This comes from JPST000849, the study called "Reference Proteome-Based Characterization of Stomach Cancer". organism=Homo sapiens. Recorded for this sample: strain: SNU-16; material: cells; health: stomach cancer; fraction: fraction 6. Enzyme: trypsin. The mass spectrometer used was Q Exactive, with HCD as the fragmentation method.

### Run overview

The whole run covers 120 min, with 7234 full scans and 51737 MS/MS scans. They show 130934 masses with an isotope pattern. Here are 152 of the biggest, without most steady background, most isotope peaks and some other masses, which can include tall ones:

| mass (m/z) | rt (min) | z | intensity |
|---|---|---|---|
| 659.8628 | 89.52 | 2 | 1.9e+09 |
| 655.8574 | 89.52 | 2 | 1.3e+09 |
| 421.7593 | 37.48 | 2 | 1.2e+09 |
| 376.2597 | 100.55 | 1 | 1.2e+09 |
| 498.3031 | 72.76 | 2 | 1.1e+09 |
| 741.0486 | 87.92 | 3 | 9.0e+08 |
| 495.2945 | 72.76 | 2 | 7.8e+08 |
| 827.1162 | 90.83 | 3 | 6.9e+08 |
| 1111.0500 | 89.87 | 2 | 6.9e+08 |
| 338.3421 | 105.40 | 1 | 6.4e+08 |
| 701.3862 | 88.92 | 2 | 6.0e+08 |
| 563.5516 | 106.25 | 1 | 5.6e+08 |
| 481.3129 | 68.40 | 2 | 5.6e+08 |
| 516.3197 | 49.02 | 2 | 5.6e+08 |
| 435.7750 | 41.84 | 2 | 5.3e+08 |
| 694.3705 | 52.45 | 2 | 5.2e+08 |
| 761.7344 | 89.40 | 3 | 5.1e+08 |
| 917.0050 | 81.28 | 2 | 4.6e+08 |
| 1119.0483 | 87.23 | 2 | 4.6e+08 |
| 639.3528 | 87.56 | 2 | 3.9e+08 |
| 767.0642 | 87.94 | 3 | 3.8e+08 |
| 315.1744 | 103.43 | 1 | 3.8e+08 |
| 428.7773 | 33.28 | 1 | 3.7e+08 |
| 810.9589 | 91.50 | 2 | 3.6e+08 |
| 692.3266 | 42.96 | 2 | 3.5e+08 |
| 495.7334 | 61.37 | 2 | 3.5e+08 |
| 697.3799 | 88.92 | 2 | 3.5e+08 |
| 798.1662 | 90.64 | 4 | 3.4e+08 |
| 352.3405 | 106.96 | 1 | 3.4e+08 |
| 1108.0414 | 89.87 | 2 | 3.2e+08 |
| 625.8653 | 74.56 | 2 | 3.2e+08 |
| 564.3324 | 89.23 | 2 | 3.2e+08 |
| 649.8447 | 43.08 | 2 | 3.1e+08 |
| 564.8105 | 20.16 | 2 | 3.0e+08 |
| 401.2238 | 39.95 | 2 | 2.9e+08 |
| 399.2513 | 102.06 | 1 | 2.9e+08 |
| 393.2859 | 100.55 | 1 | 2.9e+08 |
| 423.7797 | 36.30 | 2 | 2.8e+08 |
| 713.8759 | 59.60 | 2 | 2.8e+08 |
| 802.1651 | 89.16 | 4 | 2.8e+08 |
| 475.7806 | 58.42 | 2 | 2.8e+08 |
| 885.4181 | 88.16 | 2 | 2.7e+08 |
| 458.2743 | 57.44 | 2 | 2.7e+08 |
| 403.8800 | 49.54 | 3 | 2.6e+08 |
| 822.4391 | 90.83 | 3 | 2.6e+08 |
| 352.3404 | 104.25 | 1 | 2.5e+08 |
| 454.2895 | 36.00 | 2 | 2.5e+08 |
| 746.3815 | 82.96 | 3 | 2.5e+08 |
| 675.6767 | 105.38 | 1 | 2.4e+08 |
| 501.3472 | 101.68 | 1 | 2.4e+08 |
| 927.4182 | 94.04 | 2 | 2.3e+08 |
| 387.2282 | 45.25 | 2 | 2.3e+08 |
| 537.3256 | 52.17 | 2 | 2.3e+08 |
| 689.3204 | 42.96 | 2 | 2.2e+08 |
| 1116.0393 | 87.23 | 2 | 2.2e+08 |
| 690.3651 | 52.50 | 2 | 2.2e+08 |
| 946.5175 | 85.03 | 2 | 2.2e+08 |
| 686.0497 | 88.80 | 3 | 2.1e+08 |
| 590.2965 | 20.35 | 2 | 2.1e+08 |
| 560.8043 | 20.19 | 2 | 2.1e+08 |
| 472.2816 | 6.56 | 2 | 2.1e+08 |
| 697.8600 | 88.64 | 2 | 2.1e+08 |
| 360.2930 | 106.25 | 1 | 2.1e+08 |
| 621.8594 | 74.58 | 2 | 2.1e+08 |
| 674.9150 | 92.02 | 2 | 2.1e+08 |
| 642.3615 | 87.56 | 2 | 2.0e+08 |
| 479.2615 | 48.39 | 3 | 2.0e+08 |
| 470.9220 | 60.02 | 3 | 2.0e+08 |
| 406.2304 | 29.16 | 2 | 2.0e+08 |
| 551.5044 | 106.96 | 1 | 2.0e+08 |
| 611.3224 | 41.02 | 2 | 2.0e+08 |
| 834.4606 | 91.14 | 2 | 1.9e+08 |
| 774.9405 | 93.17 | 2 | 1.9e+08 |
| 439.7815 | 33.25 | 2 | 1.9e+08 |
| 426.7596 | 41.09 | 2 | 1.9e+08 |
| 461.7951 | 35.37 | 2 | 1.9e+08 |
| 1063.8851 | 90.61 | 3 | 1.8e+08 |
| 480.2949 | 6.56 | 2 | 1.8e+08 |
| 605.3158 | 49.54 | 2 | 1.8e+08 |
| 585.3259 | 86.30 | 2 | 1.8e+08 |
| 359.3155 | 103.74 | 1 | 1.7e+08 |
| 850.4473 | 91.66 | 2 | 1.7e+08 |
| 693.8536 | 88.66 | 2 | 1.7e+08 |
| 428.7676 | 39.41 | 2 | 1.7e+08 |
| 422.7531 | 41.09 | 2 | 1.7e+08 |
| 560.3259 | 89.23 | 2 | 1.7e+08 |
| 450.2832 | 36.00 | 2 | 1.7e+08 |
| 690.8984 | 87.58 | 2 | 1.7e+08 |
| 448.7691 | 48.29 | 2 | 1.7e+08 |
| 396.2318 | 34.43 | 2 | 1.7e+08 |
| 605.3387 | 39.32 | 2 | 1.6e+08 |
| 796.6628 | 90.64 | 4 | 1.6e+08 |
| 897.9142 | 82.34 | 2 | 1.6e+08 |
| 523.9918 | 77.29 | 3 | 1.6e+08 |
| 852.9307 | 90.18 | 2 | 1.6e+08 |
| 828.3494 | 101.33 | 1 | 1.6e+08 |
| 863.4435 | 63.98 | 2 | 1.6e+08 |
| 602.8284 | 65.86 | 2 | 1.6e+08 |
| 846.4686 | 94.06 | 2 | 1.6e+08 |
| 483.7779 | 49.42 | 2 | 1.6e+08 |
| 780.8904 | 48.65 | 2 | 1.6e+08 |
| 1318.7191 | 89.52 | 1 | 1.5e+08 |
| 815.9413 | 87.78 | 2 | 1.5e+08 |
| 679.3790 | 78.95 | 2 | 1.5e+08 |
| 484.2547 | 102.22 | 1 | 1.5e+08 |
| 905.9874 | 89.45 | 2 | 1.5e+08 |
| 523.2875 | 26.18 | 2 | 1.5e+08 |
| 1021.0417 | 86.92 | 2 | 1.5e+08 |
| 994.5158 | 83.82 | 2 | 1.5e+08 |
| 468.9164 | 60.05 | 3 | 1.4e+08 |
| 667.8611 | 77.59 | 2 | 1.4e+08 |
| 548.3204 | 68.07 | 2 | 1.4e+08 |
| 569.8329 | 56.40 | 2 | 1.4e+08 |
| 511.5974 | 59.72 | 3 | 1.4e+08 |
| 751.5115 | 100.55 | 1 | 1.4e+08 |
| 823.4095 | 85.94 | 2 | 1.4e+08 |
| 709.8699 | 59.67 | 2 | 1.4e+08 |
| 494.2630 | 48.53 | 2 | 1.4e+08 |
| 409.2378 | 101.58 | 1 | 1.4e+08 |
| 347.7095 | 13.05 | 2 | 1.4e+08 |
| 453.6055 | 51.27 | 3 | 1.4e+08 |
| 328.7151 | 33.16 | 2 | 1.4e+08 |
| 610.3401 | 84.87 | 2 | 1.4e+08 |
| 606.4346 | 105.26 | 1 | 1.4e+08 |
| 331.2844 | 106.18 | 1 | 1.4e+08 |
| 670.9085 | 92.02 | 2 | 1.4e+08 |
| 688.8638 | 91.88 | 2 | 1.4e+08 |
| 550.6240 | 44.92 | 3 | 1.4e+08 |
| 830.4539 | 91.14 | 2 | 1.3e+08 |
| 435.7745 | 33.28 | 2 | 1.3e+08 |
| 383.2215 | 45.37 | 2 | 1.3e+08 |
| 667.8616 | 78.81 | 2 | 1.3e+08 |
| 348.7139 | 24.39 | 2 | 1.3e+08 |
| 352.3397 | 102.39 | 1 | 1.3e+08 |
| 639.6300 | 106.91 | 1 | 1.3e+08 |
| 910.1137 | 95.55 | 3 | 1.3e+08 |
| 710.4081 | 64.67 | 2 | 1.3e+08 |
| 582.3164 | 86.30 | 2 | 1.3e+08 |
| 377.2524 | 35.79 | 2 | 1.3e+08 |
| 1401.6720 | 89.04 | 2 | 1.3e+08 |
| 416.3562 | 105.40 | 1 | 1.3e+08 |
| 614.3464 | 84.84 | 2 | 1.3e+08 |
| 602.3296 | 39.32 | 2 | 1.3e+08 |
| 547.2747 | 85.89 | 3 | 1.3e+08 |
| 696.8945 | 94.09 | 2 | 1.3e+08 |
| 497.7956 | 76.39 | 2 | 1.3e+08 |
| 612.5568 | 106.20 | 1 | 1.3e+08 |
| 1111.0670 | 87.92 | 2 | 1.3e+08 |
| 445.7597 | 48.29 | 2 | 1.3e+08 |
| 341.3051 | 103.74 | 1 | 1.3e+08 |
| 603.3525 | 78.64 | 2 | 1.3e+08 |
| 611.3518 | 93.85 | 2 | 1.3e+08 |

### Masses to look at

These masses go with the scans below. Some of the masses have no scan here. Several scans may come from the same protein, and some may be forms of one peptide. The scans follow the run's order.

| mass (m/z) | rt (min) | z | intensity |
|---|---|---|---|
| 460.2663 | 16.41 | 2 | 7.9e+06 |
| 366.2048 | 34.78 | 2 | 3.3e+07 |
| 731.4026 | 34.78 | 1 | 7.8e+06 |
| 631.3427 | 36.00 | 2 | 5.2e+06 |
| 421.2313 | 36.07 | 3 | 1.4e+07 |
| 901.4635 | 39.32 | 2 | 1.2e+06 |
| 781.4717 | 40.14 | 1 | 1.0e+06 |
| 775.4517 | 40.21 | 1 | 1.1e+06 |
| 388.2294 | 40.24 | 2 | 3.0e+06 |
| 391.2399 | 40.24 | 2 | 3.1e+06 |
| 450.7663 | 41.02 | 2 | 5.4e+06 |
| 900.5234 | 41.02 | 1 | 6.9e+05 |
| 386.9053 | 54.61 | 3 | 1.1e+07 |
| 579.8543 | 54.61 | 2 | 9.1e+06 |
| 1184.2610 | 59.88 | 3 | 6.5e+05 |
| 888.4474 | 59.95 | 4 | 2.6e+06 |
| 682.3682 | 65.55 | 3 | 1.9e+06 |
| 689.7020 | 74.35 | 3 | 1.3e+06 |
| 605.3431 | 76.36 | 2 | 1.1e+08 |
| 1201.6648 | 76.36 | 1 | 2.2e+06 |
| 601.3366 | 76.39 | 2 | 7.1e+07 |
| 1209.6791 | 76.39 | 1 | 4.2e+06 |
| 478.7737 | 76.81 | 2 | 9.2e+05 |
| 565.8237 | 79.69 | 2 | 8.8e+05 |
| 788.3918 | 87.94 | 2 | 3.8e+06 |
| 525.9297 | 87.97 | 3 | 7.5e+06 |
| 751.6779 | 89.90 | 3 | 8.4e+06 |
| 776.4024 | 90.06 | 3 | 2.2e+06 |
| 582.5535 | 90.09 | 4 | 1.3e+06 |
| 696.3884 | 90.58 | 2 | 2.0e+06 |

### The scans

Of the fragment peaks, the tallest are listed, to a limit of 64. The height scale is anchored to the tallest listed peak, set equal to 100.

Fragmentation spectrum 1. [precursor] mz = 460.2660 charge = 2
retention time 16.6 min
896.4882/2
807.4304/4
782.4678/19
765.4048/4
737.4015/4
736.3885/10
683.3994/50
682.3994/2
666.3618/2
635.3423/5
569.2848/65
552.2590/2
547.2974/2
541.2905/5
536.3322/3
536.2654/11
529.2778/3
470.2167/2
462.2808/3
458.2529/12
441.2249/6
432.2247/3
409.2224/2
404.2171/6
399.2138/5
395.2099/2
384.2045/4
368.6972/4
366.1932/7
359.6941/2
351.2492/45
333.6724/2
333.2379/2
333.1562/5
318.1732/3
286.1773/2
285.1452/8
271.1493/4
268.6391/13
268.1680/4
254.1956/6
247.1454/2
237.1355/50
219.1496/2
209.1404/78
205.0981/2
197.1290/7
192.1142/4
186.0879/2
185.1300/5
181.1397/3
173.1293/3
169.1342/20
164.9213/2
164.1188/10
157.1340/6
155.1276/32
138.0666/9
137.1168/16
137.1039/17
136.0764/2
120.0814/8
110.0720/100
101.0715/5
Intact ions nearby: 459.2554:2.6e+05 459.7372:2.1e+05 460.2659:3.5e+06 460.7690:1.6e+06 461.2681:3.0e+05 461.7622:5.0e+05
Fragment ions: 110.0720: immonium H; 209.1404: a2; 569.2848: b5; 237.1355: b2; 683.3994: y6; 351.2492: y3; 155.1276: y1; 169.1342: internal PV-CO; 782.4678: y7; 137.1168: y1-H2O; 285.1452: b5++; 120.0814: immonium F; 197.1290: internal PV; 366.1932: b3-H2O; 254.1956: y2; 441.2249: b4; 333.1562: internal FGQ; 541.2905: a5; 101.0715: immonium Q; 384.2045: b3; 765.4048: b7; 462.2808: y4-NH3; 536.3322: y5; 432.2247: internal VFGQ; 247.1454: internal VF; 333.2379: y3-H2O; 219.1496: internal VF-CO; 205.0981: internal FG; 186.0879: internal GQ; 552.2590: b5-NH3; 333.6724: b6++
Likeliest peptide: HVFGQPVK(+8.01)
Estimated probability: 0.99
Alternative assignments: none close

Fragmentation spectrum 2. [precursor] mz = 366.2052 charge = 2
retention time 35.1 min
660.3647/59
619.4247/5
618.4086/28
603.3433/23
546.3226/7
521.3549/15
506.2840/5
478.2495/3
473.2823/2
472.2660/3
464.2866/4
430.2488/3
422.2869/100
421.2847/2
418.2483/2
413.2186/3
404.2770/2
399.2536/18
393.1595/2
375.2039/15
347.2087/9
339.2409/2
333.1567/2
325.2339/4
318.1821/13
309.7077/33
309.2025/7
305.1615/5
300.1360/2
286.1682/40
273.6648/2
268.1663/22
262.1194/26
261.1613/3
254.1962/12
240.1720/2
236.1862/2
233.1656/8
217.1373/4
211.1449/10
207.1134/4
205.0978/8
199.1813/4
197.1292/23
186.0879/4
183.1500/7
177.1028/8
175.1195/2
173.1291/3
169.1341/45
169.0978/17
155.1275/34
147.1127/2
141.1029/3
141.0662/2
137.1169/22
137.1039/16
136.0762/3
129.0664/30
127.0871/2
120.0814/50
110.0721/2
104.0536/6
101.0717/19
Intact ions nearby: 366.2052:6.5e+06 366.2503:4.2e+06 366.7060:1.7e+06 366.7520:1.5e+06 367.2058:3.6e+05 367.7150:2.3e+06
Fragment ions: 660.3647: y6; 120.0814: immonium F; 286.1682: y2; 155.1275: y1; 129.0664: b2; 262.1194: internal GGF; 603.3433: y5; 137.1169: y1-H2O; 101.0717: a2; 399.2536: y3; 375.2039: internal GGFL; 318.1821: internal GFL; 546.3226: y4; 104.0536: immonium M; 305.1615: a4; 186.0879: b3; 333.1567: b4; 273.6648: y4++
Likeliest peptide: AGGFLMK(+8.01)
Estimated probability: 0.99
Alternative assignments: none close

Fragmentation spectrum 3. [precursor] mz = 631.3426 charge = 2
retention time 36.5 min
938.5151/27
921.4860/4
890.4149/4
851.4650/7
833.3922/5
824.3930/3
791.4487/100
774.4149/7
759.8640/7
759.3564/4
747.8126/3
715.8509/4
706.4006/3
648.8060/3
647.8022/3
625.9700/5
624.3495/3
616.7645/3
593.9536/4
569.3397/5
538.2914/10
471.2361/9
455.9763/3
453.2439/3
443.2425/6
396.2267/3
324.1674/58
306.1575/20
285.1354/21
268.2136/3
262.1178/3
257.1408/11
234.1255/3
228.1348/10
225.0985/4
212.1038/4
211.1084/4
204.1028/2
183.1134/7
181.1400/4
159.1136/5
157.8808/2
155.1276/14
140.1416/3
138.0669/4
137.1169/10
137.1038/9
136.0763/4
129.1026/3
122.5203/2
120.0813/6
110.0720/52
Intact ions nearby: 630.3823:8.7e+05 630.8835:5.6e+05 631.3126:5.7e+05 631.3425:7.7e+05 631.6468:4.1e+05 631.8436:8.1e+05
Fragment ions: 791.4487: y8; 324.1674: b3; 110.0720: immonium H; 938.5151: y9; 285.1354: internal HF; 306.1575: b3-H2O; 257.1408: internal HF-CO; 228.1348: internal AVG; 538.2914: y10++; 471.2361: b4; 774.4149: y8-NH3; 120.0813: immonium F; 443.2425: a4; 159.1136: a2; 181.1400: y1; 921.4860: y9-NH3; 396.2267: y8++; 453.2439: internal PGQAV
Likeliest peptide: SVHFPGQAVGTR(+6.02)
Estimated probability: 0.85
Alternative assignments: something else (0.15)

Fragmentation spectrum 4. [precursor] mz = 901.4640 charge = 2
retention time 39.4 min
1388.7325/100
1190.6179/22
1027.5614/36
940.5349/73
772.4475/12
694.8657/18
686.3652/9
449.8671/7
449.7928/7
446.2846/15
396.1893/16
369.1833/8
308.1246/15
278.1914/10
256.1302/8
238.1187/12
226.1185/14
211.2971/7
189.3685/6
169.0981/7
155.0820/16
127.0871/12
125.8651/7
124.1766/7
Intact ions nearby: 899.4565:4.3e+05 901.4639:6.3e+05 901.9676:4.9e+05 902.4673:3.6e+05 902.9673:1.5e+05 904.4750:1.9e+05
Fragment ions: 1388.7325: y13; 940.5349: y9; 1027.5614: y10; 1190.6179: y11; 694.8657: y13++; 396.1893: b5-H2O; 155.0820: b2; 446.2846: y4; 226.1185: b3; 127.0871: a2; 772.4475: y7; 238.1187: internal PAS-H2O; 278.1914: y2; 686.3652: y13-NH3++; 256.1302: internal PAS; 169.0981: internal PA
Likeliest peptide: GPASTPTYSPAPTQPAPR(+6.02)
Estimated probability: 0.99
Alternative assignments: none close

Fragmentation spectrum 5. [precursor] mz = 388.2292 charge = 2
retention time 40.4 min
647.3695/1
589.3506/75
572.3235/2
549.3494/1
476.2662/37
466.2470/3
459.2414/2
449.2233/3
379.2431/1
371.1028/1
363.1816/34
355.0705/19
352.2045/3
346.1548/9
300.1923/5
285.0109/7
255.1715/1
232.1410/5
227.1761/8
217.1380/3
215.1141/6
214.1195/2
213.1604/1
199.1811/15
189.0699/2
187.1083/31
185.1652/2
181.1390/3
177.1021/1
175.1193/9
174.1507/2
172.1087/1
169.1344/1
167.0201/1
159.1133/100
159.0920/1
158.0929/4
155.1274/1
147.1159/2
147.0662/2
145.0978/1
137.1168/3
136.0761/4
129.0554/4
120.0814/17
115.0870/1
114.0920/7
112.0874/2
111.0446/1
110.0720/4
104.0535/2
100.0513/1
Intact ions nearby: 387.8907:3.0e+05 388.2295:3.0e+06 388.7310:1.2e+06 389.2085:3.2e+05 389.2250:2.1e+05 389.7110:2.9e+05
Fragment ions: 159.1133: a2; 589.3506: y5; 476.2662: y4; 363.1816: y3; 187.1083: b2; 199.1811: internal LI-CO; 346.1548: y3-NH3; 175.1193: y1; 227.1761: internal LI; 215.1141: y2-NH3; 300.1923: b3; 232.1410: y2; 158.0929: y1-NH3; 185.1652: internal VL-CO; 104.0535: immonium M; 572.3235: y5-NH3; 189.0699: internal MG; 112.0874: immonium R-NH3; 459.2414: y4-NH3; 213.1604: internal VL
Likeliest peptide: SVLIMGR
Estimated probability: 0.99
Alternative assignments: none close

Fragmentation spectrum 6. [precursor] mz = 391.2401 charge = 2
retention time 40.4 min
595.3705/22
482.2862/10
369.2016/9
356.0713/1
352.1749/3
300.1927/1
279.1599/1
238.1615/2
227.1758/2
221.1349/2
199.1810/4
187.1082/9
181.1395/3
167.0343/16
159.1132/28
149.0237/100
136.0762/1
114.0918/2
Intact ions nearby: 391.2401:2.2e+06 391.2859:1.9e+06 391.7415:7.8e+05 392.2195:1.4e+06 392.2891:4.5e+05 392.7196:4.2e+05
Relative to scan 5, this peptide measures about 6.02 Da heavier. Shared peaks include that scan's b2 and b3. Shifted by that mass: scan 5's y1 to 181.1395, y2 to 238.1615, y3 to 369.2016, y4 to 482.2862, y5 to 595.3705.
Fragment ions: 159.1132: a2; 595.3705: y5; 482.2862: y4; 369.2016: y3; 187.1082: b2; 199.1810: internal LI-CO; 181.1395: y1; 352.1749: y3-NH3; 227.1758: internal LI; 238.1615: y2; 221.1349: y2-NH3; 300.1927: b3
Likeliest peptide: SVLIMGR(+6.02)
Estimated probability: 0.99
Alternative assignments: none close

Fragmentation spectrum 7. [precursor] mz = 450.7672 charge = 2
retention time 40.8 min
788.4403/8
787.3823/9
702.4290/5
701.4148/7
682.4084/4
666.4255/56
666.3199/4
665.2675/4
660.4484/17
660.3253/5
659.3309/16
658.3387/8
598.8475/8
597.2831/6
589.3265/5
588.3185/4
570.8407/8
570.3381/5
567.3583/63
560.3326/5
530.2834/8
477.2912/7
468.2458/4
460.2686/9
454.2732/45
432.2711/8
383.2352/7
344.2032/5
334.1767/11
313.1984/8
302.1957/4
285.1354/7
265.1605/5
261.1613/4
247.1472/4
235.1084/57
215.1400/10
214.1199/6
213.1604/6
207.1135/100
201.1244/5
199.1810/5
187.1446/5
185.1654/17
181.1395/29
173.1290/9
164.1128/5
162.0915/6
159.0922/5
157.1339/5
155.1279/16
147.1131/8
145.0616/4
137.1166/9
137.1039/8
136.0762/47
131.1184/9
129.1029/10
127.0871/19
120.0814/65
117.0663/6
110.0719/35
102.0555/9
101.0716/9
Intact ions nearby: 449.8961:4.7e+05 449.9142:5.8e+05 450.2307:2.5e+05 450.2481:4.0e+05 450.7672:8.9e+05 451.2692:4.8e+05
Fragment ions: 207.1135: a2; 120.0814: immonium F; 567.3583: y5; 235.1084: b2; 666.4255: y6; 454.2732: y4; 181.1395: y1; 185.1654: internal VI-CO; 334.1767: b3; 383.2352: y3; 213.1604: internal VI; 164.1128: y1-NH3; 265.1605: y2-NH3
Likeliest peptide: SFVIATTR(+6.02)
Estimated probability: 0.99
Alternative assignments: none close

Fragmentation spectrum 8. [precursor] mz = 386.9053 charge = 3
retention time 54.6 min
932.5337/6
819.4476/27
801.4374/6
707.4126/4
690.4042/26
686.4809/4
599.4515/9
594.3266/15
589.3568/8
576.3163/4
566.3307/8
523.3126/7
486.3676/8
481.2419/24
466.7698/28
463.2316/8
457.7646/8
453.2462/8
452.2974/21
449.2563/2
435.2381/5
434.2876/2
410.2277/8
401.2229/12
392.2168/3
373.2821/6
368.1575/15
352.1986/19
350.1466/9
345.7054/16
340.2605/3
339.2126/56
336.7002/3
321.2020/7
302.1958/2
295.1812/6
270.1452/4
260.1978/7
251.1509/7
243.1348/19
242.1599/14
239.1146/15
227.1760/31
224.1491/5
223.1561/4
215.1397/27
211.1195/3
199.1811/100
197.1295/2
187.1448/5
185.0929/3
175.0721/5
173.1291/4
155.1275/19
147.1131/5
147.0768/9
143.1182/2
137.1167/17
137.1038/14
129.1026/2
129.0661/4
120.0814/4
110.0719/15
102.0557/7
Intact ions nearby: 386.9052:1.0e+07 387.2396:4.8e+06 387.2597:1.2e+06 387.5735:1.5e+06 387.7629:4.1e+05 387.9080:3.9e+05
Fragment ions: 199.1811: a2; 339.2126: y3; 227.1760: b2; 466.7698: y8++; 819.4476: y7; 215.1397: internal LE-CO; 690.4042: y6; 481.2419: internal LETH; 452.2974: y4; 352.1986: internal THL; 155.1275: y1; 243.1348: internal LE; 137.1167: y1-H2O; 345.7054: y6++; 368.1575: internal ETH; 239.1146: internal TH; 110.0719: immonium H; 242.1599: y2; 401.2229: y7-H2O++; 350.1466: internal ETH-H2O; 589.3568: y5; 410.2277: y7++; 457.7646: y8-H2O++; 251.1509: internal HL; 523.3126: y9++; 321.2020: y3-H2O; 102.0557: immonium E; 932.5337: y8; 295.1812: y5++; 801.4374: y7-H2O; 435.2381: internal HLPS; 224.1491: y2-H2O; 223.1561: internal HL-CO; 707.4126: b6; 340.2605: b3; 185.0929: internal PS; 336.7002: y6-H2O++; 211.1195: internal TH-CO; 434.2876: y4-H2O
Likeliest peptide: LLLETHLPSK(+8.01)
Estimated probability: 0.99
Alternative assignments: none close

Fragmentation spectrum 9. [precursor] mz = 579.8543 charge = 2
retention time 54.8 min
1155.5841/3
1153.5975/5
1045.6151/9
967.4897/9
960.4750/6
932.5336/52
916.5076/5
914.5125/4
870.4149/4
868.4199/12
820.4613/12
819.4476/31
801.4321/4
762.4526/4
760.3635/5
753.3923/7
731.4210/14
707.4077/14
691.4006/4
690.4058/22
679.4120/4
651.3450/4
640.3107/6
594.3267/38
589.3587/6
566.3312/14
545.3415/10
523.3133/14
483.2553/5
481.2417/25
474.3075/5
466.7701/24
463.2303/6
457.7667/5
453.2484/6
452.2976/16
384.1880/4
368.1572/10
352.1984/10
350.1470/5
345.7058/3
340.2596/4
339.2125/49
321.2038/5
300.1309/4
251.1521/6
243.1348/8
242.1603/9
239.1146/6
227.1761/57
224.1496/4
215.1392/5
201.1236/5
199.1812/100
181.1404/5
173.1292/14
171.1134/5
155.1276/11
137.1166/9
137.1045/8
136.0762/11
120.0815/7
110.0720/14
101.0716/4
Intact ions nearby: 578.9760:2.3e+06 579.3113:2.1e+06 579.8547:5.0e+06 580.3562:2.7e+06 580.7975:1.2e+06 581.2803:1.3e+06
The same neutral mass as scan 8, in a different charge state and at about the same time. Shared peaks include that scan's y4, y5, y6, y6++, y7, y8, y8++ and y9++.
Fragment ions: 199.1812: a2; 227.1761: b2; 932.5336: y8; 339.2125: y3; 819.4476: y7; 481.2417: internal LETH; 466.7701: y8++; 690.4058: y6; 452.2976: y4; 110.0720: immonium H; 523.3133: y9++; 707.4077: b6; 155.1276: y1; 352.1984: internal THL; 368.1572: internal ETH; 137.1166: y1-H2O; 242.1603: y2; 1045.6151: y9; 243.1348: internal LE; 589.3587: y5; 239.1146: internal TH; 251.1521: internal HL; 215.1392: internal LE-CO; 321.2038: y3-H2O; 350.1470: internal ETH-H2O; 457.7667: y8-H2O++; 340.2596: b3; 679.4120: a6; 801.4321: y7-H2O; 224.1496: y2-H2O; 345.7058: y6++
Likeliest peptide: LLLETHLPSK(+8.01)
Estimated probability: 0.99
Alternative assignments: none close

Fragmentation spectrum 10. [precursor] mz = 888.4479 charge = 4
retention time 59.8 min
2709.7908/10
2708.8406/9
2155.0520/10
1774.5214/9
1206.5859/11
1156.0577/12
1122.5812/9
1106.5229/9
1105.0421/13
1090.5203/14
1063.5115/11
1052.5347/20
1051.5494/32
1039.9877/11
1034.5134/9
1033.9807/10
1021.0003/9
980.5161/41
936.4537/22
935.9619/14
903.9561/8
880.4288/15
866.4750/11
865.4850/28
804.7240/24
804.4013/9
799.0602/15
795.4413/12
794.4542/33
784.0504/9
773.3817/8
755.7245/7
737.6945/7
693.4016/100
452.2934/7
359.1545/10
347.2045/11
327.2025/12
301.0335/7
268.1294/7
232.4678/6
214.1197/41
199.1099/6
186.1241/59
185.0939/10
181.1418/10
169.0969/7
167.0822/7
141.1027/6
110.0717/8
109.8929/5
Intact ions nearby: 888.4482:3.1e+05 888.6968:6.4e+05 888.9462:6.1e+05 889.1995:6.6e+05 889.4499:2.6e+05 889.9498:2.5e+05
Fragment ions: 693.4016: y7; 186.1241: a2; 214.1197: b2; 980.5161: y10; 794.4542: y8; 1051.5494: y11; 865.4850: y9; 935.9619: b19++; 1105.0421: b23-H2O++; 1156.0577: b24-NH3++; 327.2025: b3; 1063.5115: b22++; 347.2045: y7++; 181.1418: y1; 359.1545: internal TAAD; 185.0939: internal PS; 1122.5812: y12; 1034.5134: y11-NH3; 110.0717: immonium H; 452.2934: y4; 167.0822: internal PS-H2O; 169.0969: internal PA; 141.1027: internal PA-CO; 199.1099: internal TP
Likeliest peptide: NVLSDSR(+6.02)PAM(+15.99)APGSSHLGAPASTTTAADATPSGSLAR(+6.02)
Estimated probability: 0.90
Alternative assignments: none close

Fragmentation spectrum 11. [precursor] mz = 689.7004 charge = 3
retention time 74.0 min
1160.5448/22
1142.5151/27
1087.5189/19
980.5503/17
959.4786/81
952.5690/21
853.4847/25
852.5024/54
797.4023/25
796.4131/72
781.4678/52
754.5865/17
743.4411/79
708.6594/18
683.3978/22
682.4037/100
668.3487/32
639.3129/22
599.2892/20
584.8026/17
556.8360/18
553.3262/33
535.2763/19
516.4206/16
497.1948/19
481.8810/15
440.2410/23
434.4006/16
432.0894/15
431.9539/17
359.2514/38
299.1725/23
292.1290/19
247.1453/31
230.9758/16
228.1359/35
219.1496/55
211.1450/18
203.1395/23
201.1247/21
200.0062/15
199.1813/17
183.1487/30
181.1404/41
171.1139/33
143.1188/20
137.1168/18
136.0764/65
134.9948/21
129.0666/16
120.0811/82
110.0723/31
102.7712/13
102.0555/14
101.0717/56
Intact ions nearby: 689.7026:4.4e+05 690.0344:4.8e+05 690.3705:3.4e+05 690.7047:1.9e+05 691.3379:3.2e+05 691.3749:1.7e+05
Fragment ions: 682.4037: b6; 959.4786: y7; 796.4131: y6; 136.0764: immonium Y; 101.0717: immonium Q; 852.5024: b8; 781.4678: b7; 181.1404: y1; 359.2514: b3; 171.1139: internal VA; 553.3262: y4; 668.3487: y5; 797.4023: y13-H2O++; 440.2410: y3; 299.1725: internal VAQ; 143.1188: internal VA-CO; 599.2892: y9-H2O++; 292.1290: internal QY; 1087.5189: y8; 102.0555: immonium E
Likeliest peptide: R(+6.02)PVPPEVAQQYQDIMQR(+6.02)
Estimated probability: 0.99
Alternative assignments: none close

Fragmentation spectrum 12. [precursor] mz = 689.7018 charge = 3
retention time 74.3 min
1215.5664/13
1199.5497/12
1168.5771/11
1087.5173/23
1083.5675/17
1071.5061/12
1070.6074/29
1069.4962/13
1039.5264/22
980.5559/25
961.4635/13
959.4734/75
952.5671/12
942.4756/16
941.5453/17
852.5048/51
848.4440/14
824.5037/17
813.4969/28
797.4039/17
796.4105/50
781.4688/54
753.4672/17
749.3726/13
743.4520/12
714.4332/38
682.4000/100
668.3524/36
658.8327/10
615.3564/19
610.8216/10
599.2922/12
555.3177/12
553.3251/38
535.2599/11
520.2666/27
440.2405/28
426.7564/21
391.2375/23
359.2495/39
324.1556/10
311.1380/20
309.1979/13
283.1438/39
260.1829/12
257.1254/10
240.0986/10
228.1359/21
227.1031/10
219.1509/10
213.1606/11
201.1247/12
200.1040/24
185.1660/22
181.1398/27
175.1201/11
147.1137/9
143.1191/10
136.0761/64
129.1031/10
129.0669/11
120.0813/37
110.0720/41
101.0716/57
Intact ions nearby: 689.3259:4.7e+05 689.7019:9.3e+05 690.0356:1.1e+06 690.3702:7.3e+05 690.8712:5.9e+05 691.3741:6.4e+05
The same precursor as scan 11 and at about the same time. Recurring here: that scan's b7, b8, y1, y3, y4, y5, y6 and y7.
Fragment ions: 682.4000: b6; 959.4734: y7; 136.0761: immonium Y; 101.0716: immonium Q; 781.4688: b7; 852.5048: b8; 796.4105: y6; 359.2495: b3; 553.3251: y4; 668.3524: y5; 440.2405: y3; 181.1398: y1; 980.5559: b9; 200.1040: internal AQ; 391.2375: b7++; 426.7564: b8++; 797.4039: y13-H2O++; 309.1979: y2; 749.3726: b13-NH3++; 260.1829: b2; 952.5671: a9; 599.2922: y9-H2O++; 535.2599: y8-H2O++; 324.1556: internal PPE; 227.1031: internal PE; 257.1254: internal QQ
Likeliest peptide: R(+6.02)PVPPEVAQQYQDIMQR(+6.02)
Estimated probability: 0.99
Alternative assignments: none close

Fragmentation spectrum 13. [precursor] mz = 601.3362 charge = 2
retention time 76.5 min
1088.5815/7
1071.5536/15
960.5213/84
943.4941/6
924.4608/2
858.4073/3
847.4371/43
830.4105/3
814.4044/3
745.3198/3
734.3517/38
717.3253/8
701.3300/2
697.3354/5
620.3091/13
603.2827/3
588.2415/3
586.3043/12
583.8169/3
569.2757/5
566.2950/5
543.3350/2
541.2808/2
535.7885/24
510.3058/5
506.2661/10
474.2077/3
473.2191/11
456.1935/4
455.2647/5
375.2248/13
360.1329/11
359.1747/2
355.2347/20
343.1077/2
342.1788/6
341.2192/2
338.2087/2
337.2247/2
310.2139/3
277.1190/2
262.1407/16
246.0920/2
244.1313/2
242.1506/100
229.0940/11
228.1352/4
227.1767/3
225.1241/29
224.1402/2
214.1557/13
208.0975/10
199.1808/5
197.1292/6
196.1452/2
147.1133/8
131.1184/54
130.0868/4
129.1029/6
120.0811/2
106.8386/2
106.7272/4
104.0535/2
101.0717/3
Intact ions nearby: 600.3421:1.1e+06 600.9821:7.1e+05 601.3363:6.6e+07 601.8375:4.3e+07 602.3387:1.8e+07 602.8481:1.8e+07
Fragment ions: 242.1506: b2; 960.5213: y8; 847.4371: y7; 734.3517: y6; 225.1241: b2-NH3; 535.7885: y9-H2O++; 355.2347: b3; 262.1407: y2; 1071.5536: y9-NH3; 214.1557: a2; 620.3091: y5; 375.2248: y3; 473.2191: internal INNM; 360.1329: internal NNM; 229.0940: internal NN; 506.2661: y4; 147.1133: y1; 717.3253: y6-NH3; 1088.5815: y9; 342.1788: internal INN; 943.4941: y8-NH3; 129.1029: y1-H2O; 199.1808: internal LI-CO; 455.2647: internal LINN; 228.1352: internal IN; 130.0868: y1-NH3; 227.1767: internal LI; 830.4105: y7-NH3; 101.0717: immonium Q; 603.2827: y5-NH3; 338.2087: b3-NH3; 246.0920: internal NM; 104.0535: immonium M; 341.2192: internal LIN; 224.1402: b2-H2O; 244.1313: y2-H2O; 337.2247: b3-H2O; 359.1747: internal NML
Likeliest peptide: IQLINNMLDK
Estimated probability: 0.99
Alternative assignments: none close

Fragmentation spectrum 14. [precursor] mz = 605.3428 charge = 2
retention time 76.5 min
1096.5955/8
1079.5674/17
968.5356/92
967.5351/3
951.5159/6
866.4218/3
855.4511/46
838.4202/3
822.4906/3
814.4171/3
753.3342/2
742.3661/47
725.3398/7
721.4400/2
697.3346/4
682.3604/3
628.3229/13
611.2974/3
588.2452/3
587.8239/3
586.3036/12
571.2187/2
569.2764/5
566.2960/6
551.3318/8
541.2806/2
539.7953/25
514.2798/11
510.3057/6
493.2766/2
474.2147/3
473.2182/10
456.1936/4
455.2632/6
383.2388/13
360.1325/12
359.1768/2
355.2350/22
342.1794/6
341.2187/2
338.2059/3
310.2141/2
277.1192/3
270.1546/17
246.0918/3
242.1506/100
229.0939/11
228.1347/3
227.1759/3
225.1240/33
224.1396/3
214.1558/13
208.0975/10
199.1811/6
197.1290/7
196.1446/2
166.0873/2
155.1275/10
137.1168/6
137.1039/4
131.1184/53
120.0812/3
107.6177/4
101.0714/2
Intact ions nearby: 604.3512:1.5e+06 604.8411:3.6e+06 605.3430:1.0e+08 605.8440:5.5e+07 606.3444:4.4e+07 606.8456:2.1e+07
Against scan 13, this peptide measures about 8.01 Da heavier. Recurring here: scan 13's b2 and b3. Shifted by that mass: that scan's y1 to 155.1275, y2 to 270.1546, y3 to 383.2388, y4 to 514.2798, y5 to 628.3229.
Fragment ions: 242.1506: b2; 968.5356: y8; 742.3661: y6; 855.4511: y7; 225.1240: b2-NH3; 539.7953: y9-H2O++; 355.2350: b3; 1079.5674: y9-NH3; 270.1546: y2; 383.2388: y3; 214.1558: a2; 628.3229: y5; 360.1325: internal NNM; 229.0939: internal NN; 514.2798: y4; 473.2182: internal INNM; 155.1275: y1; 1096.5955: y9; 725.3398: y6-NH3; 951.5159: y8-NH3; 455.2632: internal LINN; 137.1168: y1-H2O; 342.1794: internal INN; 199.1811: internal LI-CO; 228.1347: internal IN; 838.4202: y7-NH3; 227.1759: internal LI; 611.2974: y5-NH3; 224.1396: b2-H2O; 338.2059: b3-NH3; 246.0918: internal NM; 101.0714: immonium Q; 359.1768: internal NML; 341.2187: internal LIN
Likeliest peptide: IQLINNMLDK(+8.01)
Estimated probability: 0.99
Alternative assignments: none close

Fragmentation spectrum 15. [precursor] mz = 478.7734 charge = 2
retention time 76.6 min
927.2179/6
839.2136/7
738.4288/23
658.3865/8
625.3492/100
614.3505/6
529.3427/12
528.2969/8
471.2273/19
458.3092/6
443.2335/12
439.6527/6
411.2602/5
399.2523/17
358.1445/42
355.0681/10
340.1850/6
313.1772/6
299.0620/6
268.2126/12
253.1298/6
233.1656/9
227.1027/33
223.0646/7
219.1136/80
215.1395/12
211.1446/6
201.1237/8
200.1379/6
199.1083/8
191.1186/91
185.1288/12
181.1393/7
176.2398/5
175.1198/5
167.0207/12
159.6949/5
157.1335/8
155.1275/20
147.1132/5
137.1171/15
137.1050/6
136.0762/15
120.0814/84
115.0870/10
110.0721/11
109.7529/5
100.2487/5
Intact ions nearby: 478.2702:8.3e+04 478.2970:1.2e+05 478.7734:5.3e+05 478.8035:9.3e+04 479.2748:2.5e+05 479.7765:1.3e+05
Fragment ions: 625.3492: y5; 191.1186: a2; 120.0814: immonium F; 219.1136: b2; 358.1445: internal PEM; 227.1027: internal PE; 738.4288: y6; 155.1275: y1; 471.2273: internal IPEM; 399.2523: y3; 137.1171: y1-H2O; 268.2126: y2; 528.2969: y4; 199.1083: internal PE-CO; 313.1772: y5++; 211.1446: internal IP; 340.1850: internal IPE
Likeliest peptide: AFIPEMLK(+8.01)
Estimated probability: 0.99
Alternative assignments: none close

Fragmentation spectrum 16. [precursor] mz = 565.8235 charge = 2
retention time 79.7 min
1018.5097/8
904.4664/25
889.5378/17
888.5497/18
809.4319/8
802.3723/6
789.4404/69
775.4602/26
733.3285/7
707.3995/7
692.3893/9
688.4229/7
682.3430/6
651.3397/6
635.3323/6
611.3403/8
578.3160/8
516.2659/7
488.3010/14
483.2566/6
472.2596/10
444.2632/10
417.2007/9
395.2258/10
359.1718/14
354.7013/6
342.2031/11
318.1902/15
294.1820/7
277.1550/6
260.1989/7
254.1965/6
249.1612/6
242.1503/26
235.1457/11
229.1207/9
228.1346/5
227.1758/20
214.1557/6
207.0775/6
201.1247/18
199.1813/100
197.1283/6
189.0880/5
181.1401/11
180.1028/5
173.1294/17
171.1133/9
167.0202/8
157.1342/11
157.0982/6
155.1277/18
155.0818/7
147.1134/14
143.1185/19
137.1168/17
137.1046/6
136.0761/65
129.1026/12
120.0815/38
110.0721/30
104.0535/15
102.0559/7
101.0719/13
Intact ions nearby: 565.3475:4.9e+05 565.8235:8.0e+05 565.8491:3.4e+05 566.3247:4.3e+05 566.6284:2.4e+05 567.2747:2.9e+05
Fragment ions: 199.1813: a2; 789.4404: y7; 136.0761: immonium Y; 120.0815: immonium F; 904.4664: y8; 227.1758: b2; 143.1185: internal GI-CO; 155.1277: y1; 201.1247: internal ID-CO; 137.1168: y1-H2O; 318.1902: y2; 359.1718: internal PGFG; 488.3010: y4; 342.2031: b3; 472.2596: internal PGFGI; 395.2258: y7++; 692.3893: y6; 171.1133: internal GI; 229.1207: internal ID; 155.0818: internal PG; 249.1612: internal IY-CO; 277.1550: internal IY
Likeliest peptide: LIDPGFGIYK(+8.01)
Estimated probability: 0.99
Alternative assignments: none close

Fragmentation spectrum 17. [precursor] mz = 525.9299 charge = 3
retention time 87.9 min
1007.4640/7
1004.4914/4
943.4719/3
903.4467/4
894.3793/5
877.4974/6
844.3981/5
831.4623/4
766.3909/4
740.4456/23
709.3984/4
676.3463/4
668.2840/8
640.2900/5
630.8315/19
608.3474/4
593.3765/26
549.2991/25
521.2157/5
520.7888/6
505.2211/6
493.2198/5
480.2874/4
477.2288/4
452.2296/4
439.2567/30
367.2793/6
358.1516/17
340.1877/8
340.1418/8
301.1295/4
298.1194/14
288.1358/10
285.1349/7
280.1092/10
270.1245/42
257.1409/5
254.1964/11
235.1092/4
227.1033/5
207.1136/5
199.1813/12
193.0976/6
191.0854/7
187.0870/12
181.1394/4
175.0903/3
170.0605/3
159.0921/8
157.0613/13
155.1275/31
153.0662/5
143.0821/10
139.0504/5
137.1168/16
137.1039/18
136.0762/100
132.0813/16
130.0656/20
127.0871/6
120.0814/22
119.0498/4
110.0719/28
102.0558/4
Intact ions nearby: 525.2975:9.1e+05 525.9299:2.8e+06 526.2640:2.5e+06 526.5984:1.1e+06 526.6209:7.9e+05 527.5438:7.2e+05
Fragment ions: 136.0762: immonium Y; 155.1275: y1; 439.2567: y7++; 110.0719: immonium H; 593.3765: y5; 549.2991: y9++; 740.4456: y6; 120.0814: immonium F; 630.8315: y10++; 358.1516: internal GYH; 137.1168: y1-H2O; 298.1194: b2-H2O; 254.1964: y2; 288.1358: a2; 340.1877: internal PEL; 159.0921: immonium W; 285.1349: internal HF; 877.4974: y7; 367.2793: y3; 505.2211: internal GYHF; 520.7888: y8++; 257.1409: internal HF-CO; 227.1033: internal PE; 521.2157: internal YGYH; 301.1295: internal YH; 102.0558: a1
Likeliest peptide: EWYGYHFPELVK(+8.01)
Estimated probability: 0.99
Alternative assignments: none close

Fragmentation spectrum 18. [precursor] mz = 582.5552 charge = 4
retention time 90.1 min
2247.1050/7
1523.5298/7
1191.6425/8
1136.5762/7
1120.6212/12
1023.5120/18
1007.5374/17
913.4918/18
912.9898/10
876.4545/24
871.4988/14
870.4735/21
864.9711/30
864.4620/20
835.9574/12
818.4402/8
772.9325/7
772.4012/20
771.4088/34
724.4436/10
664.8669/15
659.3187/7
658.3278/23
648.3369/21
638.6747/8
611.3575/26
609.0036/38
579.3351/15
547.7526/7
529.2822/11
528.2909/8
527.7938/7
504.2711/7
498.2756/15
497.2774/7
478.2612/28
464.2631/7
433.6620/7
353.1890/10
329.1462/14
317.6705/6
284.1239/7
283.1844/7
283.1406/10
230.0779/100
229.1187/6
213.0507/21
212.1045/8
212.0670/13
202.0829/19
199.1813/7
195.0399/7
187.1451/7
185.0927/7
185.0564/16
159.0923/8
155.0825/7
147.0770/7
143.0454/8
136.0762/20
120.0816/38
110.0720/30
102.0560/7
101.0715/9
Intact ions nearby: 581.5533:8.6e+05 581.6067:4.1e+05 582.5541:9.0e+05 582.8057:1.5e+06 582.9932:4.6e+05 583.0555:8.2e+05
Fragment ions: 230.0779: b2; 609.0036: y18+++; 120.0816: immonium F; 771.4088: y7; 864.9711: y17++ iso1; 110.0720: immonium H; 658.3278: y6; 870.4735: y8; 648.3369: b20+++; 213.0507: b2-NH3; 864.4620: y17++; 202.0829: a2; 913.4918: y18++ iso1; 1007.5374: y9; 664.8669: y12++; 329.1462: b3; 212.0670: b2-H2O; 1120.6212: y10; 835.9574: y16++; 529.2822: y5; 912.9898: y18++; 283.1406: internal PGGA; 1191.6425: y11; 212.1045: internal PGG; 504.2711: y9++; 155.0825: internal PG; 185.0927: internal SP; 102.0560: immonium E
Likeliest peptide: DNVSSPGGATIHALHVLESGGFR(+6.02)
Estimated probability: 0.99
Alternative assignments: none close

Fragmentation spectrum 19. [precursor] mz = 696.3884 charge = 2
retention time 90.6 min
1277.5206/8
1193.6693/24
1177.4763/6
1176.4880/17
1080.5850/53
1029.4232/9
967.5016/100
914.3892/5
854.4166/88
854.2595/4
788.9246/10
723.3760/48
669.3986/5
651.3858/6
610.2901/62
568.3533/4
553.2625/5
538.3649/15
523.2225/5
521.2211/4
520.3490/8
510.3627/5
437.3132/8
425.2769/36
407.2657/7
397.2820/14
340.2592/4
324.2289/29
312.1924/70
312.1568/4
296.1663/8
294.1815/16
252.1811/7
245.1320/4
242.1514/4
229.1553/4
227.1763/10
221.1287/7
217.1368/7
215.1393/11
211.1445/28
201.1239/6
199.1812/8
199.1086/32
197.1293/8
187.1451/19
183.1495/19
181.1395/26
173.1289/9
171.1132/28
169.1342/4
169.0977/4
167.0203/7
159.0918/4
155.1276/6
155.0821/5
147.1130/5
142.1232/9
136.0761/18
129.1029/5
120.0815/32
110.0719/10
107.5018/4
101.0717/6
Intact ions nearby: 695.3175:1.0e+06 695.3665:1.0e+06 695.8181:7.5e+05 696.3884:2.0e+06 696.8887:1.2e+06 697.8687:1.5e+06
Fragment ions: 967.5016: y8; 854.4166: y7; 312.1924: b3; 610.2901: y5; 1080.5850: y9; 723.3760: y6; 425.2769: b4; 199.1086: b2; 324.2289: internal PLL; 211.1445: internal PL; 171.1132: a2; 181.1395: y1; 1193.6693: y10; 183.1495: internal PL-CO; 294.1815: b3-H2O; 538.3649: b5; 397.2820: a4; 227.1763: internal LL; 296.1663: y2; 199.1812: internal LL-CO; 520.3490: b5-H2O; 437.3132: internal PLLL; 407.2657: b4-H2O; 217.1368: internal LM-CO; 651.3858: b6-H2O; 101.0717: immonium Q; 669.3986: b6; 510.3627: a5; 568.3533: internal PLLLM; 245.1320: internal LM; 340.2592: internal LLL
Likeliest peptide: TPLLLMLGQEDR(+6.02)
Estimated probability: 0.99
Alternative assignments: none close

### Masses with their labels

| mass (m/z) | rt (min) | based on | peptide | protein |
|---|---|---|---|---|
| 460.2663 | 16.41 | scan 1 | HVFGQPVK(+8.01) | CORO1B |
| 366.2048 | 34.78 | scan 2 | AGGFLMK(+8.01) | PGK1 |
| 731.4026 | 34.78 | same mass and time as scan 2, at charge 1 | AGGFLMK(+8.01) | PGK1 |
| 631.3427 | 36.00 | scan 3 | SVHFPGQAVGTR(+6.02) | GFPT1 |
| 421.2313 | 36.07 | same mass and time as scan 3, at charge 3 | SVHFPGQAVGTR(+6.02) | GFPT1 |
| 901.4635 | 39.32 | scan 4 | GPASTPTYSPAPTQPAPR(+6.02) | CC2D1A |
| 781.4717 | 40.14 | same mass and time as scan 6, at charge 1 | SVLIMGR(+6.02) | GFPT1 |
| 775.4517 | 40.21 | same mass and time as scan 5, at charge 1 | SVLIMGR | GFPT1 |
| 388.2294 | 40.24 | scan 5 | SVLIMGR | GFPT1 |
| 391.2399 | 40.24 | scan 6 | SVLIMGR(+6.02) | GFPT1 |
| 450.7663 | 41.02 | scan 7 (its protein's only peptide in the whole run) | SFVIATTR(+6.02) | VPS18 (rests on one peptide) |
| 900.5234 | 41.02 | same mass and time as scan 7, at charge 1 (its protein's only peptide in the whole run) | SFVIATTR(+6.02) | VPS18 (rests on one peptide) |
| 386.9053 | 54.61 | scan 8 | LLLETHLPSK(+8.01) | NOP56 |
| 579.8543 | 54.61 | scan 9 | LLLETHLPSK(+8.01) | NOP56 |
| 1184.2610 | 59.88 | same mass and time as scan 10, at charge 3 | NVLSDSR(+6.02)PAM(+15.99)APGSSHLGAPASTTTAADATPSGSLAR(+6.02) | CORO1B |
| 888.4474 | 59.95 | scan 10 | NVLSDSR(+6.02)PAM(+15.99)APGSSHLGAPASTTTAADATPSGSLAR(+6.02) | CORO1B |
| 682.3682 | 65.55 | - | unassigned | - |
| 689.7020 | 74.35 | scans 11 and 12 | R(+6.02)PVPPEVAQQYQDIMQR(+6.02) | CC2D1A |
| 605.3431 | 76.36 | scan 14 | IQLINNMLDK(+8.01) | PGK1 |
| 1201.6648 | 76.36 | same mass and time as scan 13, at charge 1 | IQLINNMLDK | PGK1 |
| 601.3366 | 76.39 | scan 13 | IQLINNMLDK | PGK1 |
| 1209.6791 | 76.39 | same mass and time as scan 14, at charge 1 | IQLINNMLDK(+8.01) | PGK1 |
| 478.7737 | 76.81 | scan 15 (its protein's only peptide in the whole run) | AFIPEMLK(+8.01) | NRF1 (rests on one peptide) |
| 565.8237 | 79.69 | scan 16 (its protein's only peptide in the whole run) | LIDPGFGIYK(+8.01) | UHRF2 (rests on one peptide) |
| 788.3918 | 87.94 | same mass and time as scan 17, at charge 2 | EWYGYHFPELVK(+8.01) | NOP56 |
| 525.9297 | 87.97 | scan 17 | EWYGYHFPELVK(+8.01) | NOP56 |
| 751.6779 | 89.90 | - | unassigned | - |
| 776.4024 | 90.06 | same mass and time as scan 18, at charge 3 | DNVSSPGGATIHALHVLESGGFR(+6.02) | PYCR1 |
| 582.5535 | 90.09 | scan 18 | DNVSSPGGATIHALHVLESGGFR(+6.02) | PYCR1 |
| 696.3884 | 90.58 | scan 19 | TPLLLMLGQEDR(+6.02) | APEH |

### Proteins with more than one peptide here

- Scans 1 and 10: 2 peptides of Coronin-1B (CORO1B, Q9BR76). These scans cover residues 14-21 and 410-446 of its 489 residues.
- Scans 2, 13 and 14: 2 peptides of Phosphoglycerate kinase 1 (PGK1, P00558). These scans cover residues 185-191 and 221-230 of its 417 residues.
- Scans 3, 5 and 6: 2 peptides of Glutamine--fructose-6-phosphate aminotransferase [isomerizing] 1 (GFPT1, Q06210). These scans cover residues 191-202 and 557-563 of its 699 residues.
- Scans 4, 11 and 12: 2 peptides of Coiled-coil and C2 domain-containing protein 1A (CC2D1A, Q6P1N0). These scans cover residues 200-217 and 870-886 of its 951 residues.
- Scans 8, 9 and 17: 2 peptides of Nucleolar protein 56 (NOP56, O00567). These scans cover residues 78-87 and 191-202 of its 594 residues.